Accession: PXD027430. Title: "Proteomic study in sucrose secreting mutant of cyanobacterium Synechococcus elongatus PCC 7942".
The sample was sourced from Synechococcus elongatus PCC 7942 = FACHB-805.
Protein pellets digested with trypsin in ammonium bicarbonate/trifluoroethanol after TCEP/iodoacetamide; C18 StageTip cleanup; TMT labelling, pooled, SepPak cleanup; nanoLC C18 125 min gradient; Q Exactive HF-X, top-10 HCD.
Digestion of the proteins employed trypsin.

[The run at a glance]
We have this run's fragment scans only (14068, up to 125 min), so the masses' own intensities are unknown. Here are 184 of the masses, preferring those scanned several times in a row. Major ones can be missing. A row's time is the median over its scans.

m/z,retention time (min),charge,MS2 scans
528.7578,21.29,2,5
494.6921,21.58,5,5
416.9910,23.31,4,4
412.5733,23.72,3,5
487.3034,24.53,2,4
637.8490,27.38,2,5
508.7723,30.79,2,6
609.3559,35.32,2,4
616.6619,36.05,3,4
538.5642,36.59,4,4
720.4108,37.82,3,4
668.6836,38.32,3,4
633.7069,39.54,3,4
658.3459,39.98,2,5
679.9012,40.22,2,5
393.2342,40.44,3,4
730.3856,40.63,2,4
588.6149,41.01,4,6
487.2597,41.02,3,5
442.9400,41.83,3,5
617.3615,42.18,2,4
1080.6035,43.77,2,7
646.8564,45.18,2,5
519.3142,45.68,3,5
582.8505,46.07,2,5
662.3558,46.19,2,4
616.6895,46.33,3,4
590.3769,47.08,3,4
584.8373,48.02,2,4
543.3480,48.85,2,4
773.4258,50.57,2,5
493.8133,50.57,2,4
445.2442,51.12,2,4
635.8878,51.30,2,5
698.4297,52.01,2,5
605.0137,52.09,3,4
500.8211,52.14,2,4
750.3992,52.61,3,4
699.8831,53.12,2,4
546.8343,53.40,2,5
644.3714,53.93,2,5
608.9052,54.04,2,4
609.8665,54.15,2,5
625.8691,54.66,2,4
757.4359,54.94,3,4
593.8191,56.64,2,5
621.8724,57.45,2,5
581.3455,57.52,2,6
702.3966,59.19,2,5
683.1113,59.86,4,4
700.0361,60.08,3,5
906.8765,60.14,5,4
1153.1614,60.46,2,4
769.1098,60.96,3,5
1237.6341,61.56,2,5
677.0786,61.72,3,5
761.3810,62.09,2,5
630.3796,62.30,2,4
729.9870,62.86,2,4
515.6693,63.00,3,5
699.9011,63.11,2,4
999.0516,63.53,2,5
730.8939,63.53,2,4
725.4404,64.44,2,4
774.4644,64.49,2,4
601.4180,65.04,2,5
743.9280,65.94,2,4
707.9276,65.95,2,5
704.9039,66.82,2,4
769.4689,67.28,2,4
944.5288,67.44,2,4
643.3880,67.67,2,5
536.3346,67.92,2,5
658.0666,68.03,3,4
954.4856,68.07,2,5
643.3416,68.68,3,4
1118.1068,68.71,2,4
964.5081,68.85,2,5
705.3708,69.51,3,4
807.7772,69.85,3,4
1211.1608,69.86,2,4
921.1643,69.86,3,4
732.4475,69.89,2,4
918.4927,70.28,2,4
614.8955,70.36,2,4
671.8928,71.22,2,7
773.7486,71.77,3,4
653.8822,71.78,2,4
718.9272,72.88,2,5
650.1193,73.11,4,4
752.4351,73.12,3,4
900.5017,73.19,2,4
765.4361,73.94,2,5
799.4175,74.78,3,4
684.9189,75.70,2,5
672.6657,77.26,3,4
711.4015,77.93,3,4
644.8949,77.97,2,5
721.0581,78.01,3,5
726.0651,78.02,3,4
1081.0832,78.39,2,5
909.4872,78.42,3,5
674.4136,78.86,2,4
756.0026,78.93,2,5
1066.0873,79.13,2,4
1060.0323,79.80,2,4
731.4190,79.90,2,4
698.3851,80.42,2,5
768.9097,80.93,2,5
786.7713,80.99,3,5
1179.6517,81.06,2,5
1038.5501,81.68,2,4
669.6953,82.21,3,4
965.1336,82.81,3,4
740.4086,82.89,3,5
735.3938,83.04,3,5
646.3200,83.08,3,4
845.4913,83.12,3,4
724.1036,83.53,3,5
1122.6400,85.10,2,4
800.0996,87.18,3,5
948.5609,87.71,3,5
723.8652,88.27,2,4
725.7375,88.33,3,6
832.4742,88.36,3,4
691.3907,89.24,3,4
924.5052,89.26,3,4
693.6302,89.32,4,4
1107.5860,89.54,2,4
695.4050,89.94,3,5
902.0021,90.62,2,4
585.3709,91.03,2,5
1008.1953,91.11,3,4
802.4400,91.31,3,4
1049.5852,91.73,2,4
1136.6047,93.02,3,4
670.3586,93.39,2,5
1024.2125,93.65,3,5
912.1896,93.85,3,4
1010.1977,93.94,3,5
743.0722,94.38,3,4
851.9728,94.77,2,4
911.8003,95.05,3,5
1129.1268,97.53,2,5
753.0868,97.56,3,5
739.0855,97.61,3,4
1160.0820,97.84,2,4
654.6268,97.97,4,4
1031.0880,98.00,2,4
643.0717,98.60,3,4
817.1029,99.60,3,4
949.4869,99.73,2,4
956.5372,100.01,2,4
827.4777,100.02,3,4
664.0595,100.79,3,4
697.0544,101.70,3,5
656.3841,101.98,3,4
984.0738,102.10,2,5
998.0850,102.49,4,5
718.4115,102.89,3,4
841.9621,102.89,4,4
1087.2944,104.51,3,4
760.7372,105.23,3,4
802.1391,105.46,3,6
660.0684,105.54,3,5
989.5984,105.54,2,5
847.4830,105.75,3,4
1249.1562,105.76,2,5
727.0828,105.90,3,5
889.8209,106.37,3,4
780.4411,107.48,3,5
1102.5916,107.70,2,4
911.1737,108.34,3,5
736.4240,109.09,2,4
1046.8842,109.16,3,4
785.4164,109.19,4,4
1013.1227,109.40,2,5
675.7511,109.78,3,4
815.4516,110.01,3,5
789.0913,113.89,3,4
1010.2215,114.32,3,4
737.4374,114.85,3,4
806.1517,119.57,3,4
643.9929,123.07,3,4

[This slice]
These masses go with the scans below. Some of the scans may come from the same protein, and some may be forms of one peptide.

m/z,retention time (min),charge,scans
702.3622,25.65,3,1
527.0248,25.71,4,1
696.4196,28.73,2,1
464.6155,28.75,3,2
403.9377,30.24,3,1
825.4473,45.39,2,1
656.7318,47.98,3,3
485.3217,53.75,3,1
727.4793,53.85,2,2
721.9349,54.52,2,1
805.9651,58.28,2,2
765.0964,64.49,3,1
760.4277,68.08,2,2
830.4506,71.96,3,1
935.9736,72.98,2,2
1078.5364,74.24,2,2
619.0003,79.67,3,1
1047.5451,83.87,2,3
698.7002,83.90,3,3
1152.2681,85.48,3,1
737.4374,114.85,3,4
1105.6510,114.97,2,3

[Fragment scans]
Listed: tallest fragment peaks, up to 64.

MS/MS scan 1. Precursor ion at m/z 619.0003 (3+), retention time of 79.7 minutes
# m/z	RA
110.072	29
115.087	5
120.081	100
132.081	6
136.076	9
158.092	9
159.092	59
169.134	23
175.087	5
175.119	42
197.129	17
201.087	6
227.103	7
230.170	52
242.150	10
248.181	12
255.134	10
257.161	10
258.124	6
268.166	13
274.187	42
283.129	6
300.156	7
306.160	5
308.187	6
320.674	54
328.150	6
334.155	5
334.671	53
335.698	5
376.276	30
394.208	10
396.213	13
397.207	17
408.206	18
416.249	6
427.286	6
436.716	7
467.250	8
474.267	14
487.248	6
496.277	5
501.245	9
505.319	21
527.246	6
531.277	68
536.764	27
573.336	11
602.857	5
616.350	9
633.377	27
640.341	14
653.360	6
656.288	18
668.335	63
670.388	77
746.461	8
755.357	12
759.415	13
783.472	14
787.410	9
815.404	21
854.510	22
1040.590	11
Explained peaks: 175.119 [y1 +R] | 274.187 [y2 +V] | 474.267 [y4 +AE] | 573.336 [y5 +V] | 670.388 [y6 +P] | 335.698 [y6++] | 783.472 [y7 +L] | 854.510 [y8 +A] | 1040.590 [y9 +W] | 416.249 [b1 +(tmt)-W] | 531.277 [b2 +D] | 668.335 [b3 +H] | 334.671 [b3++] | 815.404 [b4 +F] | 408.206 [b4++] | 501.245 [b5++ +W] | 536.764 [b6++ +A] | 158.092 [y1-NH3] | 257.161 [y2-NH3] | 653.360 [y6-NH3] | 640.341 [a3] | 787.410 [a4] | 169.134 [internal-PV-CO] | 197.129 [internal-PV] | 201.087 [internal-AE] | 258.124 [internal-WA] | 268.166 [internal-PVA] | 300.156 [internal-VAE] | 306.160 [internal-FW-CO] | 334.155 [internal-FW] | 397.207 [internal-PVAE] | 496.277 [internal-PVAEV] | 110.072 [immonium H] | 120.081 [immonium F] | 159.092 [immonium W] | 230.170 [intact tag]
Best candidate: (tmt)-WDHFWALPVAEVR
Match probability: 99%

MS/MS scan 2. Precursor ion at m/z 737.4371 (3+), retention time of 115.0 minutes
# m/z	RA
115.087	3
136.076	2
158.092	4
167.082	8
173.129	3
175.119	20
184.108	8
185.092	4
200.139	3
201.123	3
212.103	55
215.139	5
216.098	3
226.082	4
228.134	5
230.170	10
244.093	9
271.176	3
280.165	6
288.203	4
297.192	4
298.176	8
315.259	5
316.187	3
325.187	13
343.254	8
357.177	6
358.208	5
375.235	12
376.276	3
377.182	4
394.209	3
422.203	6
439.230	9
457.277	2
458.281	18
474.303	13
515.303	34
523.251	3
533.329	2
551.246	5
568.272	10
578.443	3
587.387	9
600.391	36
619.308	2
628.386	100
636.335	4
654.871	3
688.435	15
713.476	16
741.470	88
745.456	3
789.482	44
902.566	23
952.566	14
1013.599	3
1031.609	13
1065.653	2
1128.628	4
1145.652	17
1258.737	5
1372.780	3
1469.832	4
Explained peaks: 175.119 [y1 +R] | 288.203 [y2 +L] | 375.235 [y3 +S] | 474.303 [y4 +V] | 587.387 [y5 +L] | 688.435 [y6 +T] | 789.482 [y7 +T] | 902.566 [y8 +I] | 1031.609 [y9 +E] | 1145.652 [y10 +N] | 1258.737 [y11 +L] | 1372.780 [y12 +N] | 1469.832 [y13 +P] | 343.254 [b1 +(tmt)-I] | 458.281 [b2 +D] | 515.303 [b3 +G] | 628.386 [b4 +L] | 741.470 [b5 +I] | 952.566 [b7 +PN] | 1065.653 [b8 +L] | 158.092 [y1-NH3] | 271.176 [y2-NH3] | 358.208 [y3-NH3] | 457.277 [y4-NH3] | 1013.599 [y9-H2O] | 1128.628 [y10-NH3] | 315.259 [a1] | 600.391 [a4] | 713.476 [a5] | 173.129 [internal-SL-CO] | 184.108 [internal-PN-CO] | 200.139 [internal-NL-CO] | 201.123 [internal-SL] | 212.103 [internal-PN] | 215.139 [internal-IT] | 216.098 [internal-NE-CO] | 226.082 [internal-NE-H2O] | 228.134 [internal-NL] | 244.093 [internal-NE] | 298.176 [internal-ITT-H2O] | 316.187 [internal-ITT] | 325.187 [internal-IPN] | 357.177 [internal-LNE] | 439.230 [internal-PNLN] | 568.272 [internal-PNLNE] | 230.170 [intact tag]
Best candidate: (tmt)-IDGLIPNLNEITTLVSLR
Match probability: 99%

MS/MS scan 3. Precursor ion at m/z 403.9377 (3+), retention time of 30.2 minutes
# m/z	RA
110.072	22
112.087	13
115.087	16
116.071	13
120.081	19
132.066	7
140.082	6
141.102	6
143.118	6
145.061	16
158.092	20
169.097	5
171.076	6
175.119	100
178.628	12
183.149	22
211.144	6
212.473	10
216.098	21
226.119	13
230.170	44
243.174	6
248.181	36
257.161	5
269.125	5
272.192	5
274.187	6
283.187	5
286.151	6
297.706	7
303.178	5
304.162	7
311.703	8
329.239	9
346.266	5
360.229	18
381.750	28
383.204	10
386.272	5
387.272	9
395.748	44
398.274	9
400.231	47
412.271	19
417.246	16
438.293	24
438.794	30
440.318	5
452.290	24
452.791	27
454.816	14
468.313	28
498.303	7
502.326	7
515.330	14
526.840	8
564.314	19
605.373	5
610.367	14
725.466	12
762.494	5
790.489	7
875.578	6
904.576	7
Explained peaks: 175.119 [y1 +R] | 274.187 [y2 +V] | 387.272 [y3 +L] | 515.330 [y4 +Q] | 725.466 [y6 +PI] | 329.239 [b1 +(tmt)-V] | 243.174 [b2++ +R] | 412.271 [b5++ +PIQ] | 158.092 [y1-NH3] | 257.161 [y2-NH3] | 498.303 [y4-NH3] | 468.313 [b2-NH3] | 283.187 [b3-NH3++] | 452.290 [internal-PIQL] | 112.087 [immonium R-NH3] | 230.170 [intact tag]
Best candidate: (tmt)-VRPIQLVR
Match probability: 99%

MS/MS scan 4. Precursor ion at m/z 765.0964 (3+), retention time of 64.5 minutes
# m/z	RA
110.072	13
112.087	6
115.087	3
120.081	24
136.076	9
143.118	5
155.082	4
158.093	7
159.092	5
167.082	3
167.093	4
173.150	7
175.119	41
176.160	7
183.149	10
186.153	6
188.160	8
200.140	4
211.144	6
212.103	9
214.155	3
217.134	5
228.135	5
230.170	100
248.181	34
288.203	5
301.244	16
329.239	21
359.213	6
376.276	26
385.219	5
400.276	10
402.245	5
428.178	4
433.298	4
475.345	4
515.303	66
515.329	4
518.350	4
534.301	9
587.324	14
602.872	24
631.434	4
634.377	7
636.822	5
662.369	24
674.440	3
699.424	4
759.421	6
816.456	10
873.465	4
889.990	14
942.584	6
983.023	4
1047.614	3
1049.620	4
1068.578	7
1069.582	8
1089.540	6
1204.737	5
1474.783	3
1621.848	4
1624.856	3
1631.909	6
Explained peaks: 175.119 [y1 +R] | 288.203 [y2 +I] | 402.245 [y3 +N] | 515.329 [y4 +I] | 1204.737 [y8] | 602.872 [y8++] | 983.023 [y15++] | 329.239 [b1 +(tmt)-V] | 400.276 [b2 +A] | 515.303 [b3 +D] | 662.369 [b4 +F] | 759.421 [b5 +P] | 873.465 [b6 +N] | 1089.540 [b8 +TD] | 158.093 [y1-NH3] | 385.219 [y3-NH3] | 301.244 [a1] | 634.377 [a4] | 200.140 [internal-IN-CO] | 212.103 [internal-PN] | 228.135 [internal-IN] | 428.178 [internal-PNTD] | 112.087 [immonium R-NH3] | 120.081 [immonium F] | 230.170 [intact tag]
Best candidate: (tmt)-VADFPNTDANK(tmt)FINIR
Match probability: 99%

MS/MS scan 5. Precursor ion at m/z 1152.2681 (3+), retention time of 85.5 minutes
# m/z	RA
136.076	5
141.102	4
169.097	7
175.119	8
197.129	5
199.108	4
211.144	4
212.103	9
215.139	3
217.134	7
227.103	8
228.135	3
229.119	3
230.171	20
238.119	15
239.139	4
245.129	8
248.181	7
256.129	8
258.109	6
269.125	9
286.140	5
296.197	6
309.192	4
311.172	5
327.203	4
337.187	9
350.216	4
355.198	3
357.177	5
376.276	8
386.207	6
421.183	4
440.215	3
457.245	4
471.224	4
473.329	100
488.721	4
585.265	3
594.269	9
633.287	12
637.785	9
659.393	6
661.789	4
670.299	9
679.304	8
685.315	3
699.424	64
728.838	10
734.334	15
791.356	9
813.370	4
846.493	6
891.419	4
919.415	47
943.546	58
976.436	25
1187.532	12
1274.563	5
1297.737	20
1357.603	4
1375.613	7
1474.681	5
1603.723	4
Explained peaks: 376.276 [y1 +K(tmt)] | 473.329 [y2 +P] | 699.424 [y4 +PE] | 350.216 [y4++] | 846.493 [y5 +F] | 943.546 [y6 +P] | 1297.737 [y10] | 633.287 [b3 +(tmt)-DC(cam)Q] | 734.334 [b4 +T] | 791.356 [b5 +G] | 919.415 [b6 +Q] | 976.436 [b7 +G] | 1187.532 [b9 +PN] | 1274.563 [b10 +S] | 1375.613 [b11 +T] | 1474.681 [b12 +V] | 1603.723 [b13 +E] | 1357.603 [b11-H2O] | 891.419 [a6] | 141.102 [internal-PA-CO] | 169.097 [internal-PA] | 197.129 [internal-VP] | 199.108 [internal-PE-CO] | 211.144 [internal-LP] | 212.103 [internal-PN] | 215.139 [internal-IT] | 217.134 [internal-PF-CO] | 227.103 [internal-PE] | 228.135 [internal-GAV] | 229.119 [internal-VE] | 238.119 [internal-PAS-H2O] | 245.129 [internal-PF] | 256.129 [internal-PAS] | 258.109 [internal-EGA] | 269.125 [internal-GPN] | 286.140 [internal-VEG] | 355.198 [internal-PASV] | 357.177 [internal-VEGA] | 471.224 [internal-PFPE] | 230.171 [intact tag]
Best candidate: (tmt)-DC(cam)QTGQGPNSTVEGAVITLPASVPFPEPK(tmt)
Match probability: 99%

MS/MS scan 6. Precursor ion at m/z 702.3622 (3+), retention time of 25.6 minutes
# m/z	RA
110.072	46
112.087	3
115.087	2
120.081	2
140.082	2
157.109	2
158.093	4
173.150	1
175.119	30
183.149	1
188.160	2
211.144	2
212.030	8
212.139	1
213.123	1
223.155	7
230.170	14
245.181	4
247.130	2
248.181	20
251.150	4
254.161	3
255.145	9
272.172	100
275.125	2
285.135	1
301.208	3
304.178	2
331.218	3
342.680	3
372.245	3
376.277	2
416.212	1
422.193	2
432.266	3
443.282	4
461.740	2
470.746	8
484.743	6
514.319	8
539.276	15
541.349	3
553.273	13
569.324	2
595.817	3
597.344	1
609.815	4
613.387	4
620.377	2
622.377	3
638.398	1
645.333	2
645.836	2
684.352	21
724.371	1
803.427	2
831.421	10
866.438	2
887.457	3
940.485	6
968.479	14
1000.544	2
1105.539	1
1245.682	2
Explained peaks: 175.119 [y1 +R] | 272.172 [y2 +P] | 887.457 [y9] | 1000.544 [y10 +I] | 331.218 [b1 +(tmt)-T] | 432.266 [b2 +T] | 569.324 [b3 +H] | 684.352 [b4 +D] | 342.680 [b4++] | 831.421 [b5 +F] | 416.212 [b5++] | 968.479 [b6 +H] | 484.743 [b6++] | 1105.539 [b7 +H] | 553.273 [b7++] | 609.815 [b8++ +I] | 645.333 [b9++ +A] | 724.371 [b11++ +TG] | 157.109 [y1-H2O] | 158.093 [y1-NH3] | 254.161 [y2-H2O] | 255.145 [y2-NH3] | 803.427 [a5] | 940.485 [a6] | 223.155 [internal-HI-CO] | 247.130 [internal-HH-CO] | 251.150 [internal-HI] | 275.125 [internal-HH] | 285.135 [internal-FH] | 422.193 [internal-FHH] | 110.072 [immonium H] | 112.087 [immonium R-NH3] | 120.081 [immonium F] | 230.170 [intact tag] | 645.836 [b9++ 13C]
Best candidate: (tmt)-TTHDFHHIATGLGTDPR
Match probability: 99%

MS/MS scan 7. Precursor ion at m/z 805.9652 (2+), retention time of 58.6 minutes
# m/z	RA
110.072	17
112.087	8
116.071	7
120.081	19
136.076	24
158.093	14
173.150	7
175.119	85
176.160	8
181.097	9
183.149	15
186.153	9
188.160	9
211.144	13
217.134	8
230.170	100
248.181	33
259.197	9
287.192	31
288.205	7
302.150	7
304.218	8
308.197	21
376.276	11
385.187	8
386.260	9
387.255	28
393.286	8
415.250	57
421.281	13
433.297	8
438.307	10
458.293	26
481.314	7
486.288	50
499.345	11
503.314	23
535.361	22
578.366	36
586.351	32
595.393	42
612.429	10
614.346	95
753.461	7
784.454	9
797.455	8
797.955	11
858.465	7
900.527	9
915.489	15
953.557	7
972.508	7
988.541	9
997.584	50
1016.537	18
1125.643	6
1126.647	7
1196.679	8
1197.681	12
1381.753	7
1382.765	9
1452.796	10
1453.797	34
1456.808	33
Explained peaks: 175.119 [y1 +R] | 288.205 [y2 +L] | 595.393 [y5 +PPL] | 753.461 [y7 +GT] | 900.527 [y8 +F] | 997.584 [y9 +P] | 1125.643 [y10 +Q] | 1196.679 [y11 +A] | 287.192 [b1 +(tmt)-G] | 415.250 [b2 +Q] | 486.288 [b3 +A] | 614.346 [b4 +Q] | 858.465 [b6 +PF] | 915.489 [b7 +G] | 1016.537 [b8 +T] | 158.093 [y1-NH3] | 481.314 [y4-NH3] | 578.366 [y5-NH3] | 259.197 [a1] | 387.255 [a2] | 458.293 [a3] | 586.351 [a4] | 988.541 [a8] | 797.455 [p-NH3++] | 183.149 [internal-PL-CO] | 211.144 [internal-PL] | 302.150 [internal-PFG] | 308.197 [internal-PPL] | 421.281 [internal-PPLL] | 112.087 [immonium R-NH3] | 120.081 [immonium F] | 230.170 [intact tag] | 797.955 [p-NH3++ 13C] | 1126.647 [y10 13C] | 1197.681 [y11 13C]
Best candidate: (tmt)-GQAQPFGTPPLLR
Match probability: 99%

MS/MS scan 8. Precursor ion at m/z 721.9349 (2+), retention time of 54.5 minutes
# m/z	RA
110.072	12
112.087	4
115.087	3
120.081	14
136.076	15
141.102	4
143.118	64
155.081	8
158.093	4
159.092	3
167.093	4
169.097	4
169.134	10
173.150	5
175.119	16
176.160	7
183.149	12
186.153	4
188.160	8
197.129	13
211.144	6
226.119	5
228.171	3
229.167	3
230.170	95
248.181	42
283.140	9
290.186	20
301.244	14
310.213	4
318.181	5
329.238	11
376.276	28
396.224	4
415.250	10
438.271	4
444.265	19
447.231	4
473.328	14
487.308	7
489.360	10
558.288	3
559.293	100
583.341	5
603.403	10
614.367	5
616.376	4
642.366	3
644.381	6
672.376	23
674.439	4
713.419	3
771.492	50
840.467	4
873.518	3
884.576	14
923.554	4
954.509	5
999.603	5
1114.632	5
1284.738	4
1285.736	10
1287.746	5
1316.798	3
Explained peaks: 376.276 [y1 +K(tmt)] | 489.360 [y2 +L] | 603.403 [y3 +N] | 674.439 [y4 +A] | 771.492 [y5 +P] | 884.576 [y6 +I] | 999.603 [y7 +D] | 1114.632 [y8 +D] | 329.238 [b1 +(tmt)-V] | 444.265 [b2 +D] | 559.293 [b3 +D] | 672.376 [b4 +I] | 840.467 [b6 +PA] | 954.509 [b7 +N] | 301.244 [a1] | 644.381 [a4] | 713.419 [p-NH3++] | 283.140 [internal-PAN] | 396.224 [internal-IPAN] | 230.170 [intact tag]
Best candidate: (tmt)-VDDIPANLK(tmt)
Match probability: 99%

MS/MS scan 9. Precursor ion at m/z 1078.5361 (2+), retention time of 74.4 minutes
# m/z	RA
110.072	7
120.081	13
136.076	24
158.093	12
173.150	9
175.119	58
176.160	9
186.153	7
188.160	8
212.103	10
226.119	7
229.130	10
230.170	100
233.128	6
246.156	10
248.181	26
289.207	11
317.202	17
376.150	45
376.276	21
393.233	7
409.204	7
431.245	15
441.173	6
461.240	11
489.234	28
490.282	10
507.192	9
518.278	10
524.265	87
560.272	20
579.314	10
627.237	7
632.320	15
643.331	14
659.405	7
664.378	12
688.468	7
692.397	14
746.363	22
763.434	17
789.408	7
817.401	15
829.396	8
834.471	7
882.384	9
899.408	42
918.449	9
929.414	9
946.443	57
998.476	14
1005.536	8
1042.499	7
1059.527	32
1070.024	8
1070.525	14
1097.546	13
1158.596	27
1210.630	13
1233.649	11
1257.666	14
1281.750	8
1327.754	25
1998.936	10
Explained peaks: 175.119 [y1 +R] | 246.156 [y2 +A] | 524.265 [y4 +MF] | 899.408 [y7 +PYD] | 998.476 [y8 +V] | 1097.546 [y9 +V] | 1210.630 [y10 +I] | 317.202 [b1 +(tmt)-S] | 431.245 [b2 +N] | 518.278 [b3 +S] | 632.320 [b4 +N] | 746.363 [b5 +N] | 817.401 [b6 +A] | 946.443 [b7 +E] | 1059.527 [b8 +I] | 1158.596 [b9 +V] | 1257.666 [b10 +V] | 158.093 [y1-NH3] | 229.130 [y2-NH3] | 882.384 [y7-NH3] | 929.414 [b7-NH3] | 1042.499 [b8-NH3] | 289.207 [a1] | 490.282 [a3] | 789.408 [a6] | 918.449 [a7] | 1070.024 [p-NH3++] | 376.150 [internal-PYD] | 507.192 [internal-PYDM] | 120.081 [immonium F] | 136.076 [immonium Y] | 230.170 [intact tag] | 1070.525 [p-NH3++ 13C]
Best candidate: (tmt)-SNSNNAEIVVPYDMFAR
Match probability: 99%

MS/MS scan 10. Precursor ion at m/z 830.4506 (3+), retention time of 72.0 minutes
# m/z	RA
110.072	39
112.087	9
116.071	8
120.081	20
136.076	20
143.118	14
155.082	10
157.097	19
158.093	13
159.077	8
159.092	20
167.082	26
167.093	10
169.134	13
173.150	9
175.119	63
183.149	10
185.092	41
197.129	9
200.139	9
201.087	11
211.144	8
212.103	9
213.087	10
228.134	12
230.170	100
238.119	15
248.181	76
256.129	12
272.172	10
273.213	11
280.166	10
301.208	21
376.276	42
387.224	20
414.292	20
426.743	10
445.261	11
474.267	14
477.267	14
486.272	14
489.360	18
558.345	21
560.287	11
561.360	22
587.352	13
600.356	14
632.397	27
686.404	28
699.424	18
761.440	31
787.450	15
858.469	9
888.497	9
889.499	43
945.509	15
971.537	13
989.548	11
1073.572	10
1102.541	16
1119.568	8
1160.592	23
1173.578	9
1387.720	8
Explained peaks: 175.119 [y1 +R] | 474.267 [y4 +GIE] | 587.352 [y5 +I] | 858.469 [y8 +AAE] | 945.509 [y9 +S] | 1160.592 [y11 +SQ] | 1387.720 [y13 +NL] | 301.208 [b1 +(tmt)-A] | 445.261 [b3 +GS] | 558.345 [b4 +L] | 686.404 [b5 +Q] | 787.450 [b6 +T] | 888.497 [b7 +T] | 989.548 [b8 +T] | 158.093 [y1-NH3] | 971.537 [b8-H2O] | 273.213 [a1] | 112.087 [immonium R-NH3] | 230.170 [intact tag]
Best candidate: (tmt)-AGSLQTTTINLSQSAAEIGIER
Match probability: 99%

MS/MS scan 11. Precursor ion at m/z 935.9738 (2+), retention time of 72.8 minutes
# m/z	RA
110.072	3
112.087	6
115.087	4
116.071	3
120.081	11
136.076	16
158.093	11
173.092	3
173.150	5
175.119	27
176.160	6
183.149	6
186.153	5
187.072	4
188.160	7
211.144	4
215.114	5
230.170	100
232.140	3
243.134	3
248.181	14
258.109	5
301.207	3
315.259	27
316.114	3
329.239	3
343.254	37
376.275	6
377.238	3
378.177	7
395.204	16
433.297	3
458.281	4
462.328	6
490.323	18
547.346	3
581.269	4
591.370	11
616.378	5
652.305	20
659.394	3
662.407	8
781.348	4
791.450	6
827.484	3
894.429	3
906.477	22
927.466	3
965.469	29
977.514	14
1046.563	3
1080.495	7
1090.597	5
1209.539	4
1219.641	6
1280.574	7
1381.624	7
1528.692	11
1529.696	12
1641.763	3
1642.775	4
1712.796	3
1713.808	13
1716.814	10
Explained peaks: 175.119 [y1 +R] | 232.140 [y2 +G] | 395.204 [y3 +Y] | 581.269 [y5 +GE] | 652.305 [y6 +A] | 781.348 [y7 +E] | 894.429 [y8 +L] | 965.469 [y9 +A] | 1080.495 [y10 +D] | 1209.539 [y11 +E] | 1280.574 [y12 +A] | 1381.624 [y13 +T] | 1528.692 [y14 +F] | 343.254 [b1 +(tmt)-L] | 490.323 [b2 +F] | 591.370 [b3 +T] | 662.407 [b4 +A] | 791.450 [b5 +E] | 906.477 [b6 +D] | 977.514 [b7 +A] | 1090.597 [b8 +L] | 1219.641 [b9 +E] | 158.093 [y1-NH3] | 215.114 [y2-NH3] | 378.177 [y3-NH3] | 315.259 [a1] | 462.328 [a2] | 927.466 [p-NH3++] | 173.092 [internal-TA] | 187.072 [internal-DA] | 243.134 [internal-LE] | 258.109 [internal-EAG] | 316.114 [internal-AED] | 112.087 [immonium R-NH3] | 120.081 [immonium F] | 136.076 [immonium Y] | 230.170 [intact tag] | 1529.696 [y14 13C]
Best candidate: (tmt)-LFTAEDALEAGEYGR
Match probability: 99%

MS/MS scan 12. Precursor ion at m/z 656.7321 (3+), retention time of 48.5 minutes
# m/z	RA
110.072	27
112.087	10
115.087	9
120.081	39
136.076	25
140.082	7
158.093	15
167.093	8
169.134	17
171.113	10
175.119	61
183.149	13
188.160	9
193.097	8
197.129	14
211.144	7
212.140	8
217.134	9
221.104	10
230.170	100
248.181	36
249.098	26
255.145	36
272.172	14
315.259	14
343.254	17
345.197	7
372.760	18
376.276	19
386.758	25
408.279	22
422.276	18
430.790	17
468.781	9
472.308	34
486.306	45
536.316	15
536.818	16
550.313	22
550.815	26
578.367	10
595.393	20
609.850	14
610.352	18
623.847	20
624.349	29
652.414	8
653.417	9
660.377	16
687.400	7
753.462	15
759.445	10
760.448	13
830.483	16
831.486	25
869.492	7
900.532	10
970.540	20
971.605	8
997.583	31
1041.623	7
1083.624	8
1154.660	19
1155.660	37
Relative to scan 7, this peptide measures about 357.26 Da heavier. Shared peaks include that scan's y1, y5, y7, y8 and y9. Shifted by that mass: scan 7's b4 to 971.605 (b5 here).
Explained peaks: 175.119 [y1 +R] | 595.393 [y5] | 753.462 [y7 +GT] | 900.532 [y8 +F] | 997.583 [y9 +P] | 386.758 [b3++ +(tmt)-K(tmt)GQ] | 422.276 [b4++ +A] | 971.605 [b5 +Q] | 486.306 [b5++] | 687.400 [b9++] | 158.093 [y1-NH3] | 578.367 [y5-NH3] | 112.087 [immonium R-NH3] | 120.081 [immonium F] | 230.170 [intact tag]
Best candidate: (tmt)-K(tmt)GQAQPFGTPPLLR
Match probability: 99%
Probable second peptide in the scan: (tmt)-LTSEVAPLPR (2+), giving 272.172 [y2] | 652.414 [y6] | 660.377 [b4] | 759.445 [b5] | 830.483 [b6]

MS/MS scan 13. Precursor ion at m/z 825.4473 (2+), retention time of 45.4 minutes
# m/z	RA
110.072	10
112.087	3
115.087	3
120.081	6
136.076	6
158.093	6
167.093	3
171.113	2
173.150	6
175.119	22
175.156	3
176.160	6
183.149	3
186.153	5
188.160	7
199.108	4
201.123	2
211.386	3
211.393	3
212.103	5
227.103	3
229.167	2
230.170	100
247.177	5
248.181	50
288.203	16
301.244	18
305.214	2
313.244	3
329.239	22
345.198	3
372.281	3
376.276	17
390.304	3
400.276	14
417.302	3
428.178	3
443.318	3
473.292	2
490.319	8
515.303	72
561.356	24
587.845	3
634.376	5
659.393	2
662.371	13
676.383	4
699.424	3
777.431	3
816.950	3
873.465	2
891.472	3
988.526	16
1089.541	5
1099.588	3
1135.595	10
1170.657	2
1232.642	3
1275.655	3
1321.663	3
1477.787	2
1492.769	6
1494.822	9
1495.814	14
Compared with scan 4, the neutral mass is about 643.39 Da lighter. The peaks in common include scan 4's b1, b2, b3, b4, b6 and b8. Moved by the same mass: that scan's y8 to 561.356 (y3 here).
Explained peaks: 376.276 [y1 +K(tmt)] | 490.319 [y2 +N] | 561.356 [y3 +A] | 676.383 [y4 +D] | 777.431 [y5 +T] | 891.472 [y6 +N] | 988.526 [y7 +P] | 1135.595 [y8 +F] | 1321.663 [y10 +AD] | 329.239 [b1 +(tmt)-V] | 400.276 [b2 +A] | 515.303 [b3 +D] | 662.371 [b4 +F] | 873.465 [b6 +PN] | 1089.541 [b8 +TD] | 473.292 [y2-NH3] | 301.244 [a1] | 372.281 [a2] | 634.376 [a4] | 212.103 [internal-PN] | 428.178 [internal-PNTD] | 120.081 [immonium F] | 230.170 [intact tag]
Best candidate: (tmt)-VADFPNTDANK(tmt)
Match probability: 99%

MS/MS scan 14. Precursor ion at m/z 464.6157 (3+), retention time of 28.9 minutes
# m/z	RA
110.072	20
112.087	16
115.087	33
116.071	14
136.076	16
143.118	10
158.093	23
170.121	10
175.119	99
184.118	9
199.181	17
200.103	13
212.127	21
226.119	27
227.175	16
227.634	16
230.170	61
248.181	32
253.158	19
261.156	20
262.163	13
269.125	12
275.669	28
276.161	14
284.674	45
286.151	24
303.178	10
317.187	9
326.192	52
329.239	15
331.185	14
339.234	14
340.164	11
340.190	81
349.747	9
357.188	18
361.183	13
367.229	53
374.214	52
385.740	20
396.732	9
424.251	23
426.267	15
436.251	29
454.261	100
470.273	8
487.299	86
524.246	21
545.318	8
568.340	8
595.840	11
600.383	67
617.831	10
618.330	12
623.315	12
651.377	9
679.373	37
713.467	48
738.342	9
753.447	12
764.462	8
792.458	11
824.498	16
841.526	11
Explained peaks: 175.119 [y1 +R] | 303.178 [y2 +Q] | 374.214 [y3 +A] | 487.299 [y4 +L] | 600.383 [y5 +L] | 713.467 [y6 +L] | 841.526 [y7 +Q] | 367.229 [b1 +(tmt)-H] | 184.118 [b1++] | 454.261 [b2 +S] | 227.634 [b2++] | 276.161 [b3++ +P] | 679.373 [b4 +Q] | 340.190 [b4++] | 792.458 [b5 +L] | 396.732 [b5++] | 158.093 [y1-NH3] | 286.151 [y2-NH3] | 357.188 [y3-NH3] | 470.273 [y4-NH3] | 824.498 [y7-NH3] | 436.251 [b2-H2O] | 331.185 [b4-H2O++] | 339.234 [a1] | 426.267 [a2] | 651.377 [a4] | 764.462 [a5] | 199.181 [internal-LL-CO] | 200.103 [internal-AQ] | 226.119 [internal-PQ] | 227.175 [internal-LL] | 110.072 [immonium H] | 112.087 [immonium R-NH3] | 230.170 [intact tag]
Best candidate: (tmt)-HSPQLLLAQR
Match probability: 99%
Probable second peptide in the scan: (tmt)-VLGRDVYGER (3+), giving 361.183 [y3] | 524.246 [y4] | 623.315 [y5] | 738.342 [y6]

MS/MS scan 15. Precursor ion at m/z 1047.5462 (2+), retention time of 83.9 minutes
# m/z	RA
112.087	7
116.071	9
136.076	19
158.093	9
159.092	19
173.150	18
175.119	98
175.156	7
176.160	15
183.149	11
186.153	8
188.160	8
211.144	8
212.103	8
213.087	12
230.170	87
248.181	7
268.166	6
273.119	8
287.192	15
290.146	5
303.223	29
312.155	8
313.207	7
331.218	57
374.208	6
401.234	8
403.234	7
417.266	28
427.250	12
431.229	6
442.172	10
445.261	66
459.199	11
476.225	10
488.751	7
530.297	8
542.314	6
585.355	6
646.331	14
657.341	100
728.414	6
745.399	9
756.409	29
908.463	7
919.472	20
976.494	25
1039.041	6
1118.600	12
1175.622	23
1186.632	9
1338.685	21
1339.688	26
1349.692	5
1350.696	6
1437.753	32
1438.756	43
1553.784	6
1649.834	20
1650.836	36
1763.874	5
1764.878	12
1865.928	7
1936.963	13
Explained peaks: 175.119 [y1 +R] | 290.146 [y2 +D] | 476.225 [y3 +W] | 646.331 [y5 +GI] | 745.399 [y6 +V] | 908.463 [y7 +Y] | 1118.600 [y9 +PL] | 1175.622 [y10 +G] | 1338.685 [y11 +Y] | 1437.753 [y12 +V] | 1649.834 [y14 +PD] | 1763.874 [y15 +N] | 331.218 [b1 +(tmt)-T] | 445.261 [b2 +N] | 542.314 [b3 +P] | 657.341 [b4 +D] | 756.409 [b5 +V] | 919.472 [b6 +Y] | 976.494 [b7 +G] | 1186.632 [b9 +PL] | 1349.692 [b10 +Y] | 158.093 [y1-NH3] | 273.119 [y2-NH3] | 459.199 [y3-NH3] | 427.250 [b2-H2O] | 303.223 [a1] | 417.266 [a2] | 728.414 [a5] | 1039.041 [p-NH3++] | 183.149 [internal-PL-CO] | 211.144 [internal-PL] | 212.103 [internal-NP] | 213.087 [internal-PD] | 268.166 [internal-GPL] | 312.155 [internal-PDV] | 374.208 [internal-PLY] | 431.229 [internal-YGPL] | 530.297 [internal-PLYVG] | 112.087 [immonium R-NH3] | 136.076 [immonium Y] | 159.092 [immonium W] | 230.170 [intact tag] | 1339.688 [y11 13C] | 1350.696 [b10 13C] | 1438.756 [y12 13C] | 1650.836 [y14 13C]
Best candidate: (tmt)-TNPDVYGPLYVGIWDR
Match probability: 99%

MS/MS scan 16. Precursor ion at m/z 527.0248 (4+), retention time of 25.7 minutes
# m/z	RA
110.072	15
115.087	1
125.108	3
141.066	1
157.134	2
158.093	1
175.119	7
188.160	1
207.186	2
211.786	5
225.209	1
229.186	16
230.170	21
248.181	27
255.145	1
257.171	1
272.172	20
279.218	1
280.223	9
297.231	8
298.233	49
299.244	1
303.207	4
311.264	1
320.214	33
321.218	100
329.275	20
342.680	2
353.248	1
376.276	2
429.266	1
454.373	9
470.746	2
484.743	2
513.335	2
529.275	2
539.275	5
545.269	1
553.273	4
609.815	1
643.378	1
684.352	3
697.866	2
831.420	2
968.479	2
Same neutral mass as scan 6, at another charge and at about the same time. The peaks in common include scan 6's b4++, b5, b6, b6++, b7++, b8++, y1 and y2.
Explained peaks: 175.119 [y1 +R] | 272.172 [y2 +P] | 545.269 [y5 +GTD] | 684.352 [b4] | 342.680 [b4++] | 831.420 [b5 +F] | 968.479 [b6 +H] | 484.743 [b6++] | 553.273 [b7++ +H] | 609.815 [b8++ +I] | 158.093 [y1-NH3] | 255.145 [y2-NH3] | 110.072 [immonium H] | 230.170 [intact tag]
Best candidate: (tmt)-TTHDFHHIATGLGTDPR
Match probability: 99%

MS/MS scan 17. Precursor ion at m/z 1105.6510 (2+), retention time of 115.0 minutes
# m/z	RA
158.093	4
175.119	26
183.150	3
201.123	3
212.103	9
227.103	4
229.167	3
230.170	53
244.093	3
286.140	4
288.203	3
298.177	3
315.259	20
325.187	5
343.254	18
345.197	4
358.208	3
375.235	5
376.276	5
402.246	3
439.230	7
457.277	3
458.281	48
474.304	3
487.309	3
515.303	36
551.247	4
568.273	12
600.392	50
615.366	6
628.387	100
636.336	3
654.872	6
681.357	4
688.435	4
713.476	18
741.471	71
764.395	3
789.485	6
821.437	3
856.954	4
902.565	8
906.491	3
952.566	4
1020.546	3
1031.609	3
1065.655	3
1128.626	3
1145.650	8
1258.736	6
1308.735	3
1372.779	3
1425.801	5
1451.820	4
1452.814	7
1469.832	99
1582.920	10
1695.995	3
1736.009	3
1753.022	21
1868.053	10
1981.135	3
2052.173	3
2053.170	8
Same neutral mass as scan 2, in a different charge state and at about the same time. The peaks in common include scan 2's y6, y7, y8, y9, y10, y11, y12 and y13.
Explained peaks: 175.119 [y1 +R] | 288.203 [y2 +L] | 375.235 [y3 +S] | 474.304 [y4 +V] | 688.435 [y6 +TL] | 789.485 [y7 +T] | 902.565 [y8 +I] | 1031.609 [y9 +E] | 1145.650 [y10 +N] | 1258.736 [y11 +L] | 1372.779 [y12 +N] | 1469.832 [y13 +P] | 1582.920 [y14 +I] | 1695.995 [y15 +L] | 1753.022 [y16 +G] | 1868.053 [y17 +D] | 343.254 [b1 +(tmt)-I] | 458.281 [b2 +D] | 515.303 [b3 +G] | 628.387 [b4 +L] | 741.471 [b5 +I] | 952.566 [b7 +PN] | 1065.655 [b8 +L] | 1308.735 [b10 +NE] | 158.093 [y1-NH3] | 358.208 [y3-NH3] | 457.277 [y4-NH3] | 1128.626 [y10-NH3] | 1451.820 [y13-H2O] | 1452.814 [y13-NH3] | 1736.009 [y16-NH3] | 315.259 [a1] | 487.309 [a3] | 600.392 [a4] | 713.476 [a5] | 201.123 [internal-SL] | 212.103 [internal-PN] | 244.093 [internal-NE] | 286.140 [internal-DGL] | 325.187 [internal-IPN] | 439.230 [internal-PNLN] | 568.273 [internal-PNLNE] | 681.357 [internal-PNLNEI] | 230.170 [intact tag]
Best candidate: (tmt)-IDGLIPNLNEITTLVSLR
Match probability: 99%

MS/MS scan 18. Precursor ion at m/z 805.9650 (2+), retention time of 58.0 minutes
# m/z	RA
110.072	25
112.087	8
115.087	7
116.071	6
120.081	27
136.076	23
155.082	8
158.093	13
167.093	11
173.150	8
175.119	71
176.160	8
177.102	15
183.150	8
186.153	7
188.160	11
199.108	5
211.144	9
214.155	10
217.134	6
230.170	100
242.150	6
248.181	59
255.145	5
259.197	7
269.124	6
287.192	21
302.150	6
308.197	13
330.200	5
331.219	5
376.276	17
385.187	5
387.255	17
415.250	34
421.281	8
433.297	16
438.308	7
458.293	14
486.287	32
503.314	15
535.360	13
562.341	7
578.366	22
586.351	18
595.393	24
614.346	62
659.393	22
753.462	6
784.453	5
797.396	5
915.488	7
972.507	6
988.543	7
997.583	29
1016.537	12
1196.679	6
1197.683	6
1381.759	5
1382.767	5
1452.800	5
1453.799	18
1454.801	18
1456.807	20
Same precursor as scan 7. The peaks in common include that scan's b4, b7, b8, y1, y5, y7, y9 and y11.
Explained peaks: 175.119 [y1 +R] | 595.393 [y5] | 753.462 [y7 +GT] | 997.583 [y9 +PF] | 1196.679 [y11 +AQ] | 287.192 [b1 +(tmt)-G] | 415.250 [b2 +Q] | 486.287 [b3 +A] | 614.346 [b4 +Q] | 915.488 [b7 +PFG] | 1016.537 [b8 +T] | 158.093 [y1-NH3] | 578.366 [y5-NH3] | 259.197 [a1] | 387.255 [a2] | 458.293 [a3] | 586.351 [a4] | 988.543 [a8] | 302.150 [internal-PFG] | 308.197 [internal-PPL] | 421.281 [internal-PPLL] | 112.087 [immonium R-NH3] | 120.081 [immonium F] | 230.170 [intact tag] | 1197.683 [y11 13C]
Best candidate: (tmt)-GQAQPFGTPPLLR
Match probability: 99%

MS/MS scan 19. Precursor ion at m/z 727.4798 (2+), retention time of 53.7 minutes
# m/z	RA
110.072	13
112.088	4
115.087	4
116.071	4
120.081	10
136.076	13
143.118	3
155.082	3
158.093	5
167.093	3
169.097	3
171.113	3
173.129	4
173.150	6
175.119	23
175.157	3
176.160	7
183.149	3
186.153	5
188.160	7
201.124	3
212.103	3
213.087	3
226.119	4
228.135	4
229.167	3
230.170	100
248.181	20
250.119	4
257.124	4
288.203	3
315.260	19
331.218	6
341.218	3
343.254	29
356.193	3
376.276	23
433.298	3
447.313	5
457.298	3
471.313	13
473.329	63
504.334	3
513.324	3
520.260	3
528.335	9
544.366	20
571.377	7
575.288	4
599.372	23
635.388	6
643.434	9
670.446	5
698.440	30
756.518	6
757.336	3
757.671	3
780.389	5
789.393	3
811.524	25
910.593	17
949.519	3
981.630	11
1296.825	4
Explained peaks: 376.276 [y1 +K(tmt)] | 473.329 [y2 +P] | 544.366 [y3 +A] | 643.434 [y4 +V] | 756.518 [y5 +I] | 343.254 [b1 +(tmt)-I] | 471.313 [b2 +Q] | 528.335 [b3 +G] | 599.372 [b4 +A] | 698.440 [b5 +V] | 811.524 [b6 +I] | 910.593 [b7 +V] | 981.630 [b8 +A] | 315.260 [a1] | 571.377 [a4] | 670.446 [a5] | 143.118 [internal-AV-CO] | 169.097 [internal-AP] | 171.113 [internal-AV] | 228.135 [internal-GAV] | 257.124 [internal-QGA] | 341.218 [internal-GAVI] | 356.193 [internal-QGAV] | 230.170 [intact tag]
Best candidate: (tmt)-IQGAVIVAPK(tmt)
Match probability: 99%

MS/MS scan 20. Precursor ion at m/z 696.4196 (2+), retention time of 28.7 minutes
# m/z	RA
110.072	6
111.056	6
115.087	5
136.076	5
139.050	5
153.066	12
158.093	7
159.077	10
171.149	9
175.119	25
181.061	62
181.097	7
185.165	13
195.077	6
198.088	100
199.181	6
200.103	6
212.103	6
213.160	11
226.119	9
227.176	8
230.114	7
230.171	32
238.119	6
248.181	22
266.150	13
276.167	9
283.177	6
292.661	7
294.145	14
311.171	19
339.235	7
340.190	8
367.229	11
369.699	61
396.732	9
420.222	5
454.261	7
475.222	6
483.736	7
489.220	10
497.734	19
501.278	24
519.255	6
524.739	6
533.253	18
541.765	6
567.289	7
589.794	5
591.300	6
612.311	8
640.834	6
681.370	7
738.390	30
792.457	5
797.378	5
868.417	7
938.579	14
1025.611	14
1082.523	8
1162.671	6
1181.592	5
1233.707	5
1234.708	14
The same neutral mass as scan 14, in a different charge state and at about the same time. Recurring here: that scan's b1, b2, b5, b5++ and y1.
Explained peaks: 175.119 [y1 +R] | 938.579 [y8] | 1025.611 [y9 +S] | 367.229 [b1 +(tmt)-H] | 454.261 [b2 +S] | 792.457 [b5 +PQL] | 396.732 [b5++] | 158.093 [y1-NH3] | 339.235 [a1] | 110.072 [immonium H] | 230.171 [intact tag]
Best candidate: (tmt)-HSPQLLLAQR
Match probability: 90%

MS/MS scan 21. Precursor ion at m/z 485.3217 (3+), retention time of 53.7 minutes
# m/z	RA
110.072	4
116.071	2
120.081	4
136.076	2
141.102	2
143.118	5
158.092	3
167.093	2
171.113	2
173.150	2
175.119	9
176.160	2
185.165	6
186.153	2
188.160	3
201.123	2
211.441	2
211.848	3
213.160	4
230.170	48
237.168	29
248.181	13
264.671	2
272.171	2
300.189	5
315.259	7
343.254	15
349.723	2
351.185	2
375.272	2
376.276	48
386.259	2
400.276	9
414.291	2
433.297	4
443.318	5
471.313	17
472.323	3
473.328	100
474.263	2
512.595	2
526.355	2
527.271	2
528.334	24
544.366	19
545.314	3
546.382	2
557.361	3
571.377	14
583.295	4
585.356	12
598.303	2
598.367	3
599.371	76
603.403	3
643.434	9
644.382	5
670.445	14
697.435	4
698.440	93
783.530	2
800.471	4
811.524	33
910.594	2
Same neutral mass as scan 19, in a different charge state and at about the same time. Shared peaks include that scan's b4, b5, b6, b7, y1, y2, y3 and y4.
Explained peaks: 376.276 [y1 +K(tmt)] | 473.328 [y2 +P] | 237.168 [y2++] | 544.366 [y3 +A] | 643.434 [y4 +V] | 343.254 [b1 +(tmt)-I] | 471.313 [b2 +Q] | 528.334 [b3 +G] | 599.371 [b4 +A] | 698.440 [b5 +V] | 811.524 [b6 +I] | 910.594 [b7 +V] | 526.355 [y3-H2O] | 315.259 [a1] | 443.318 [a2] | 571.377 [a4] | 670.445 [a5] | 783.530 [a6] | 143.118 [internal-AV-CO] | 171.113 [internal-AV] | 185.165 [internal-VI-CO] | 213.160 [internal-VI] | 230.170 [intact tag]
Best candidate: (tmt)-IQGAVIVAPK(tmt)
Match probability: 99%

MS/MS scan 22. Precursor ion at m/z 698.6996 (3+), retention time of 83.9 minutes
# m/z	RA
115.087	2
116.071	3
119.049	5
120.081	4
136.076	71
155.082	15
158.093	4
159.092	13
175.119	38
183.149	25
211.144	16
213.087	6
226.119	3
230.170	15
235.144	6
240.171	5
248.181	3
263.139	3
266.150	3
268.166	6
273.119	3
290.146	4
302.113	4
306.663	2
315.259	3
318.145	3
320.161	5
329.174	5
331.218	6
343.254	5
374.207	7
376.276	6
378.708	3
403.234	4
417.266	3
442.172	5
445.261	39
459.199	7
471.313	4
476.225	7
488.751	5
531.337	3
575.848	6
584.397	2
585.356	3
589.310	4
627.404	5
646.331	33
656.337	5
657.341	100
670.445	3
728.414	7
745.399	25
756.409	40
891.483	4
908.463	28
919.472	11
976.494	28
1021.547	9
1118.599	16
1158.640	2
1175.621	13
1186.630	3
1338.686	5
The same neutral mass as scan 15, in a different charge state and at about the same time. The peaks in common include scan 15's y2, y3, y5, y6, y7, y9, y10 and y11.
Explained peaks: 175.119 [y1 +R] | 290.146 [y2 +D] | 476.225 [y3 +W] | 589.310 [y4 +I] | 646.331 [y5 +G] | 745.399 [y6 +V] | 908.463 [y7 +Y] | 1021.547 [y8 +L] | 1118.599 [y9 +P] | 1175.621 [y10 +G] | 1338.686 [y11 +Y] | 331.218 [b1 +(tmt)-T] | 445.261 [b2 +N] | 657.341 [b4 +PD] | 756.409 [b5 +V] | 919.472 [b6 +Y] | 976.494 [b7 +G] | 1186.630 [b9 +PL] | 158.093 [y1-NH3] | 273.119 [y2-NH3] | 459.199 [y3-NH3] | 417.266 [a2] | 728.414 [a5] | 891.483 [a6] | 1158.640 [a9] | 155.082 [internal-GP] | 183.149 [internal-PL-CO] | 211.144 [internal-PL] | 213.087 [internal-PD] | 235.144 [internal-VY-CO] | 263.139 [internal-VY] | 268.166 [internal-GPL] | 302.113 [internal-WD] | 318.145 [internal-YGP] | 320.161 [internal-VYG] | 374.207 [internal-PLY] | 136.076 [immonium Y] | 159.092 [immonium W] | 230.170 [intact tag]
Best candidate: (tmt)-TNPDVYGPLYVGIWDR
Match probability: 99%

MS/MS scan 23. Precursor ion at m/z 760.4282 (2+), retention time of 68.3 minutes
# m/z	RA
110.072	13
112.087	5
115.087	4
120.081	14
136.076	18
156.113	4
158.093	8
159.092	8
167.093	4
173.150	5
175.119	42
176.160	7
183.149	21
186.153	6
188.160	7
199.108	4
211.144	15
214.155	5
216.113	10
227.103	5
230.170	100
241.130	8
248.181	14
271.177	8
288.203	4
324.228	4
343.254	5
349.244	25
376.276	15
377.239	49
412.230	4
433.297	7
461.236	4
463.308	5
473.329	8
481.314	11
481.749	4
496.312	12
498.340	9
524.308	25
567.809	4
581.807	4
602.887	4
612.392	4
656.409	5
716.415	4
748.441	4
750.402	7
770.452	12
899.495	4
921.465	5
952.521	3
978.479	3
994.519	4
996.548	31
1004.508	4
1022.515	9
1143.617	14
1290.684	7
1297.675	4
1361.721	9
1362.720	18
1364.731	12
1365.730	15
Explained peaks: 175.119 [y1 +R] | 288.203 [y2 +L] | 498.340 [y4 +PI] | 656.409 [y6 +GT] | 770.452 [y7 +N] | 899.495 [y8 +E] | 996.548 [y9 +P] | 1143.617 [y10 +F] | 377.239 [b1 +(tmt)-F] | 524.308 [b2 +F] | 750.402 [b4 +PE] | 921.465 [b6 +NG] | 1022.515 [b7 +T] | 158.093 [y1-NH3] | 271.177 [y2-NH3] | 481.314 [y4-NH3] | 1004.508 [b7-H2O] | 349.244 [a1] | 496.312 [a2] | 994.519 [a7] | 183.149 [internal-PI-CO] | 199.108 [internal-TP] | 211.144 [internal-PI] | 227.103 [internal-PE] | 324.228 [internal-PIL] | 112.087 [immonium R-NH3] | 120.081 [immonium F] | 230.170 [intact tag]
Best candidate: (tmt)-FFPENGTPILR
Match probability: 99%

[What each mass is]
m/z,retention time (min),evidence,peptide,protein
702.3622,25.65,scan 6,(tmt)-TTHDFHHIATGLGTDPR,Coenzyme Q (Ubiquinone) biosynthesis protein Coq4 (Q31Q69)
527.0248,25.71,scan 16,(tmt)-TTHDFHHIATGLGTDPR,Coenzyme Q (Ubiquinone) biosynthesis protein Coq4 (Q31Q69)
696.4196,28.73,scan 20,(tmt)-HSPQLLLAQR,Coenzyme Q (Ubiquinone) biosynthesis protein Coq4 (Q31Q69)
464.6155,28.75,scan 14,(tmt)-HSPQLLLAQR,Coenzyme Q (Ubiquinone) biosynthesis protein Coq4 (Q31Q69)
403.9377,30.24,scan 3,(tmt)-VRPIQLVR,Uncharacterized protein (Q31KA6)
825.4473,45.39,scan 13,(tmt)-VADFPNTDANK(tmt),Uncharacterized protein (Q31KA6)
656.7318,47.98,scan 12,(tmt)-K(tmt)GQAQPFGTPPLLR,Uncharacterized protein (Q31KA6)
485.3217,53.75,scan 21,(tmt)-IQGAVIVAPK(tmt),Uncharacterized protein (Q31KA6)
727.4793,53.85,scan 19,(tmt)-IQGAVIVAPK(tmt),Uncharacterized protein (Q31KA6)
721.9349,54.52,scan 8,(tmt)-VDDIPANLK(tmt),Uncharacterized protein (Q31KA6)
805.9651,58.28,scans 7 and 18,(tmt)-GQAQPFGTPPLLR,Uncharacterized protein (Q31KA6)
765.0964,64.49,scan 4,(tmt)-VADFPNTDANK(tmt)FINIR,Uncharacterized protein (Q31KA6)
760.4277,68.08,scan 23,(tmt)-FFPENGTPILR,Uncharacterized protein (Q31KA6)
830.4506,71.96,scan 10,(tmt)-AGSLQTTTINLSQSAAEIGIER,Uncharacterized protein (Q31KA6)
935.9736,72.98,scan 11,(tmt)-LFTAEDALEAGEYGR,Coenzyme Q (Ubiquinone) biosynthesis protein Coq4 (Q31Q69)
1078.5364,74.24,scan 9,(tmt)-SNSNNAEIVVPYDMFAR,Uncharacterized protein (Q31KA6)
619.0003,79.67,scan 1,(tmt)-WDHFWALPVAEVR,Coenzyme Q (Ubiquinone) biosynthesis protein Coq4 (Q31Q69)
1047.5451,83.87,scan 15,(tmt)-TNPDVYGPLYVGIWDR,Uncharacterized protein (Q31KA6)
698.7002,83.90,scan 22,(tmt)-TNPDVYGPLYVGIWDR,Uncharacterized protein (Q31KA6)
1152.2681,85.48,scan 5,(tmt)-DC(cam)QTGQGPNSTVEGAVITLPASVPFPEPK(tmt),Uncharacterized protein (Q31KA6)
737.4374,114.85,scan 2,(tmt)-IDGLIPNLNEITTLVSLR,Uncharacterized protein (Q31KA6)
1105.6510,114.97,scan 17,(tmt)-IDGLIPNLNEITTLVSLR,Uncharacterized protein (Q31KA6)

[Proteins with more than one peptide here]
- Scans 1, 6, 11, 14, 16 and 20: 4 peptides of Coenzyme Q (Ubiquinone) biosynthesis protein Coq4 (Synpcc7942_0768, Q31Q69). These scans cover residues 29-43, 120-136 and 189-211 of its 218 residues.
- Scans 2, 3, 4, 5, 7, 8, 9, 10, 12, 13, 15, 17, 18, 19, 21, 22 and 23: 13 peptides of Uncharacterized protein (Synpcc7942_2483, Q31KA6). These scans cover residues 2-9, 55-76, 199-209, 245-273, 290-328, 410-419 and 433-483 of its 494 residues.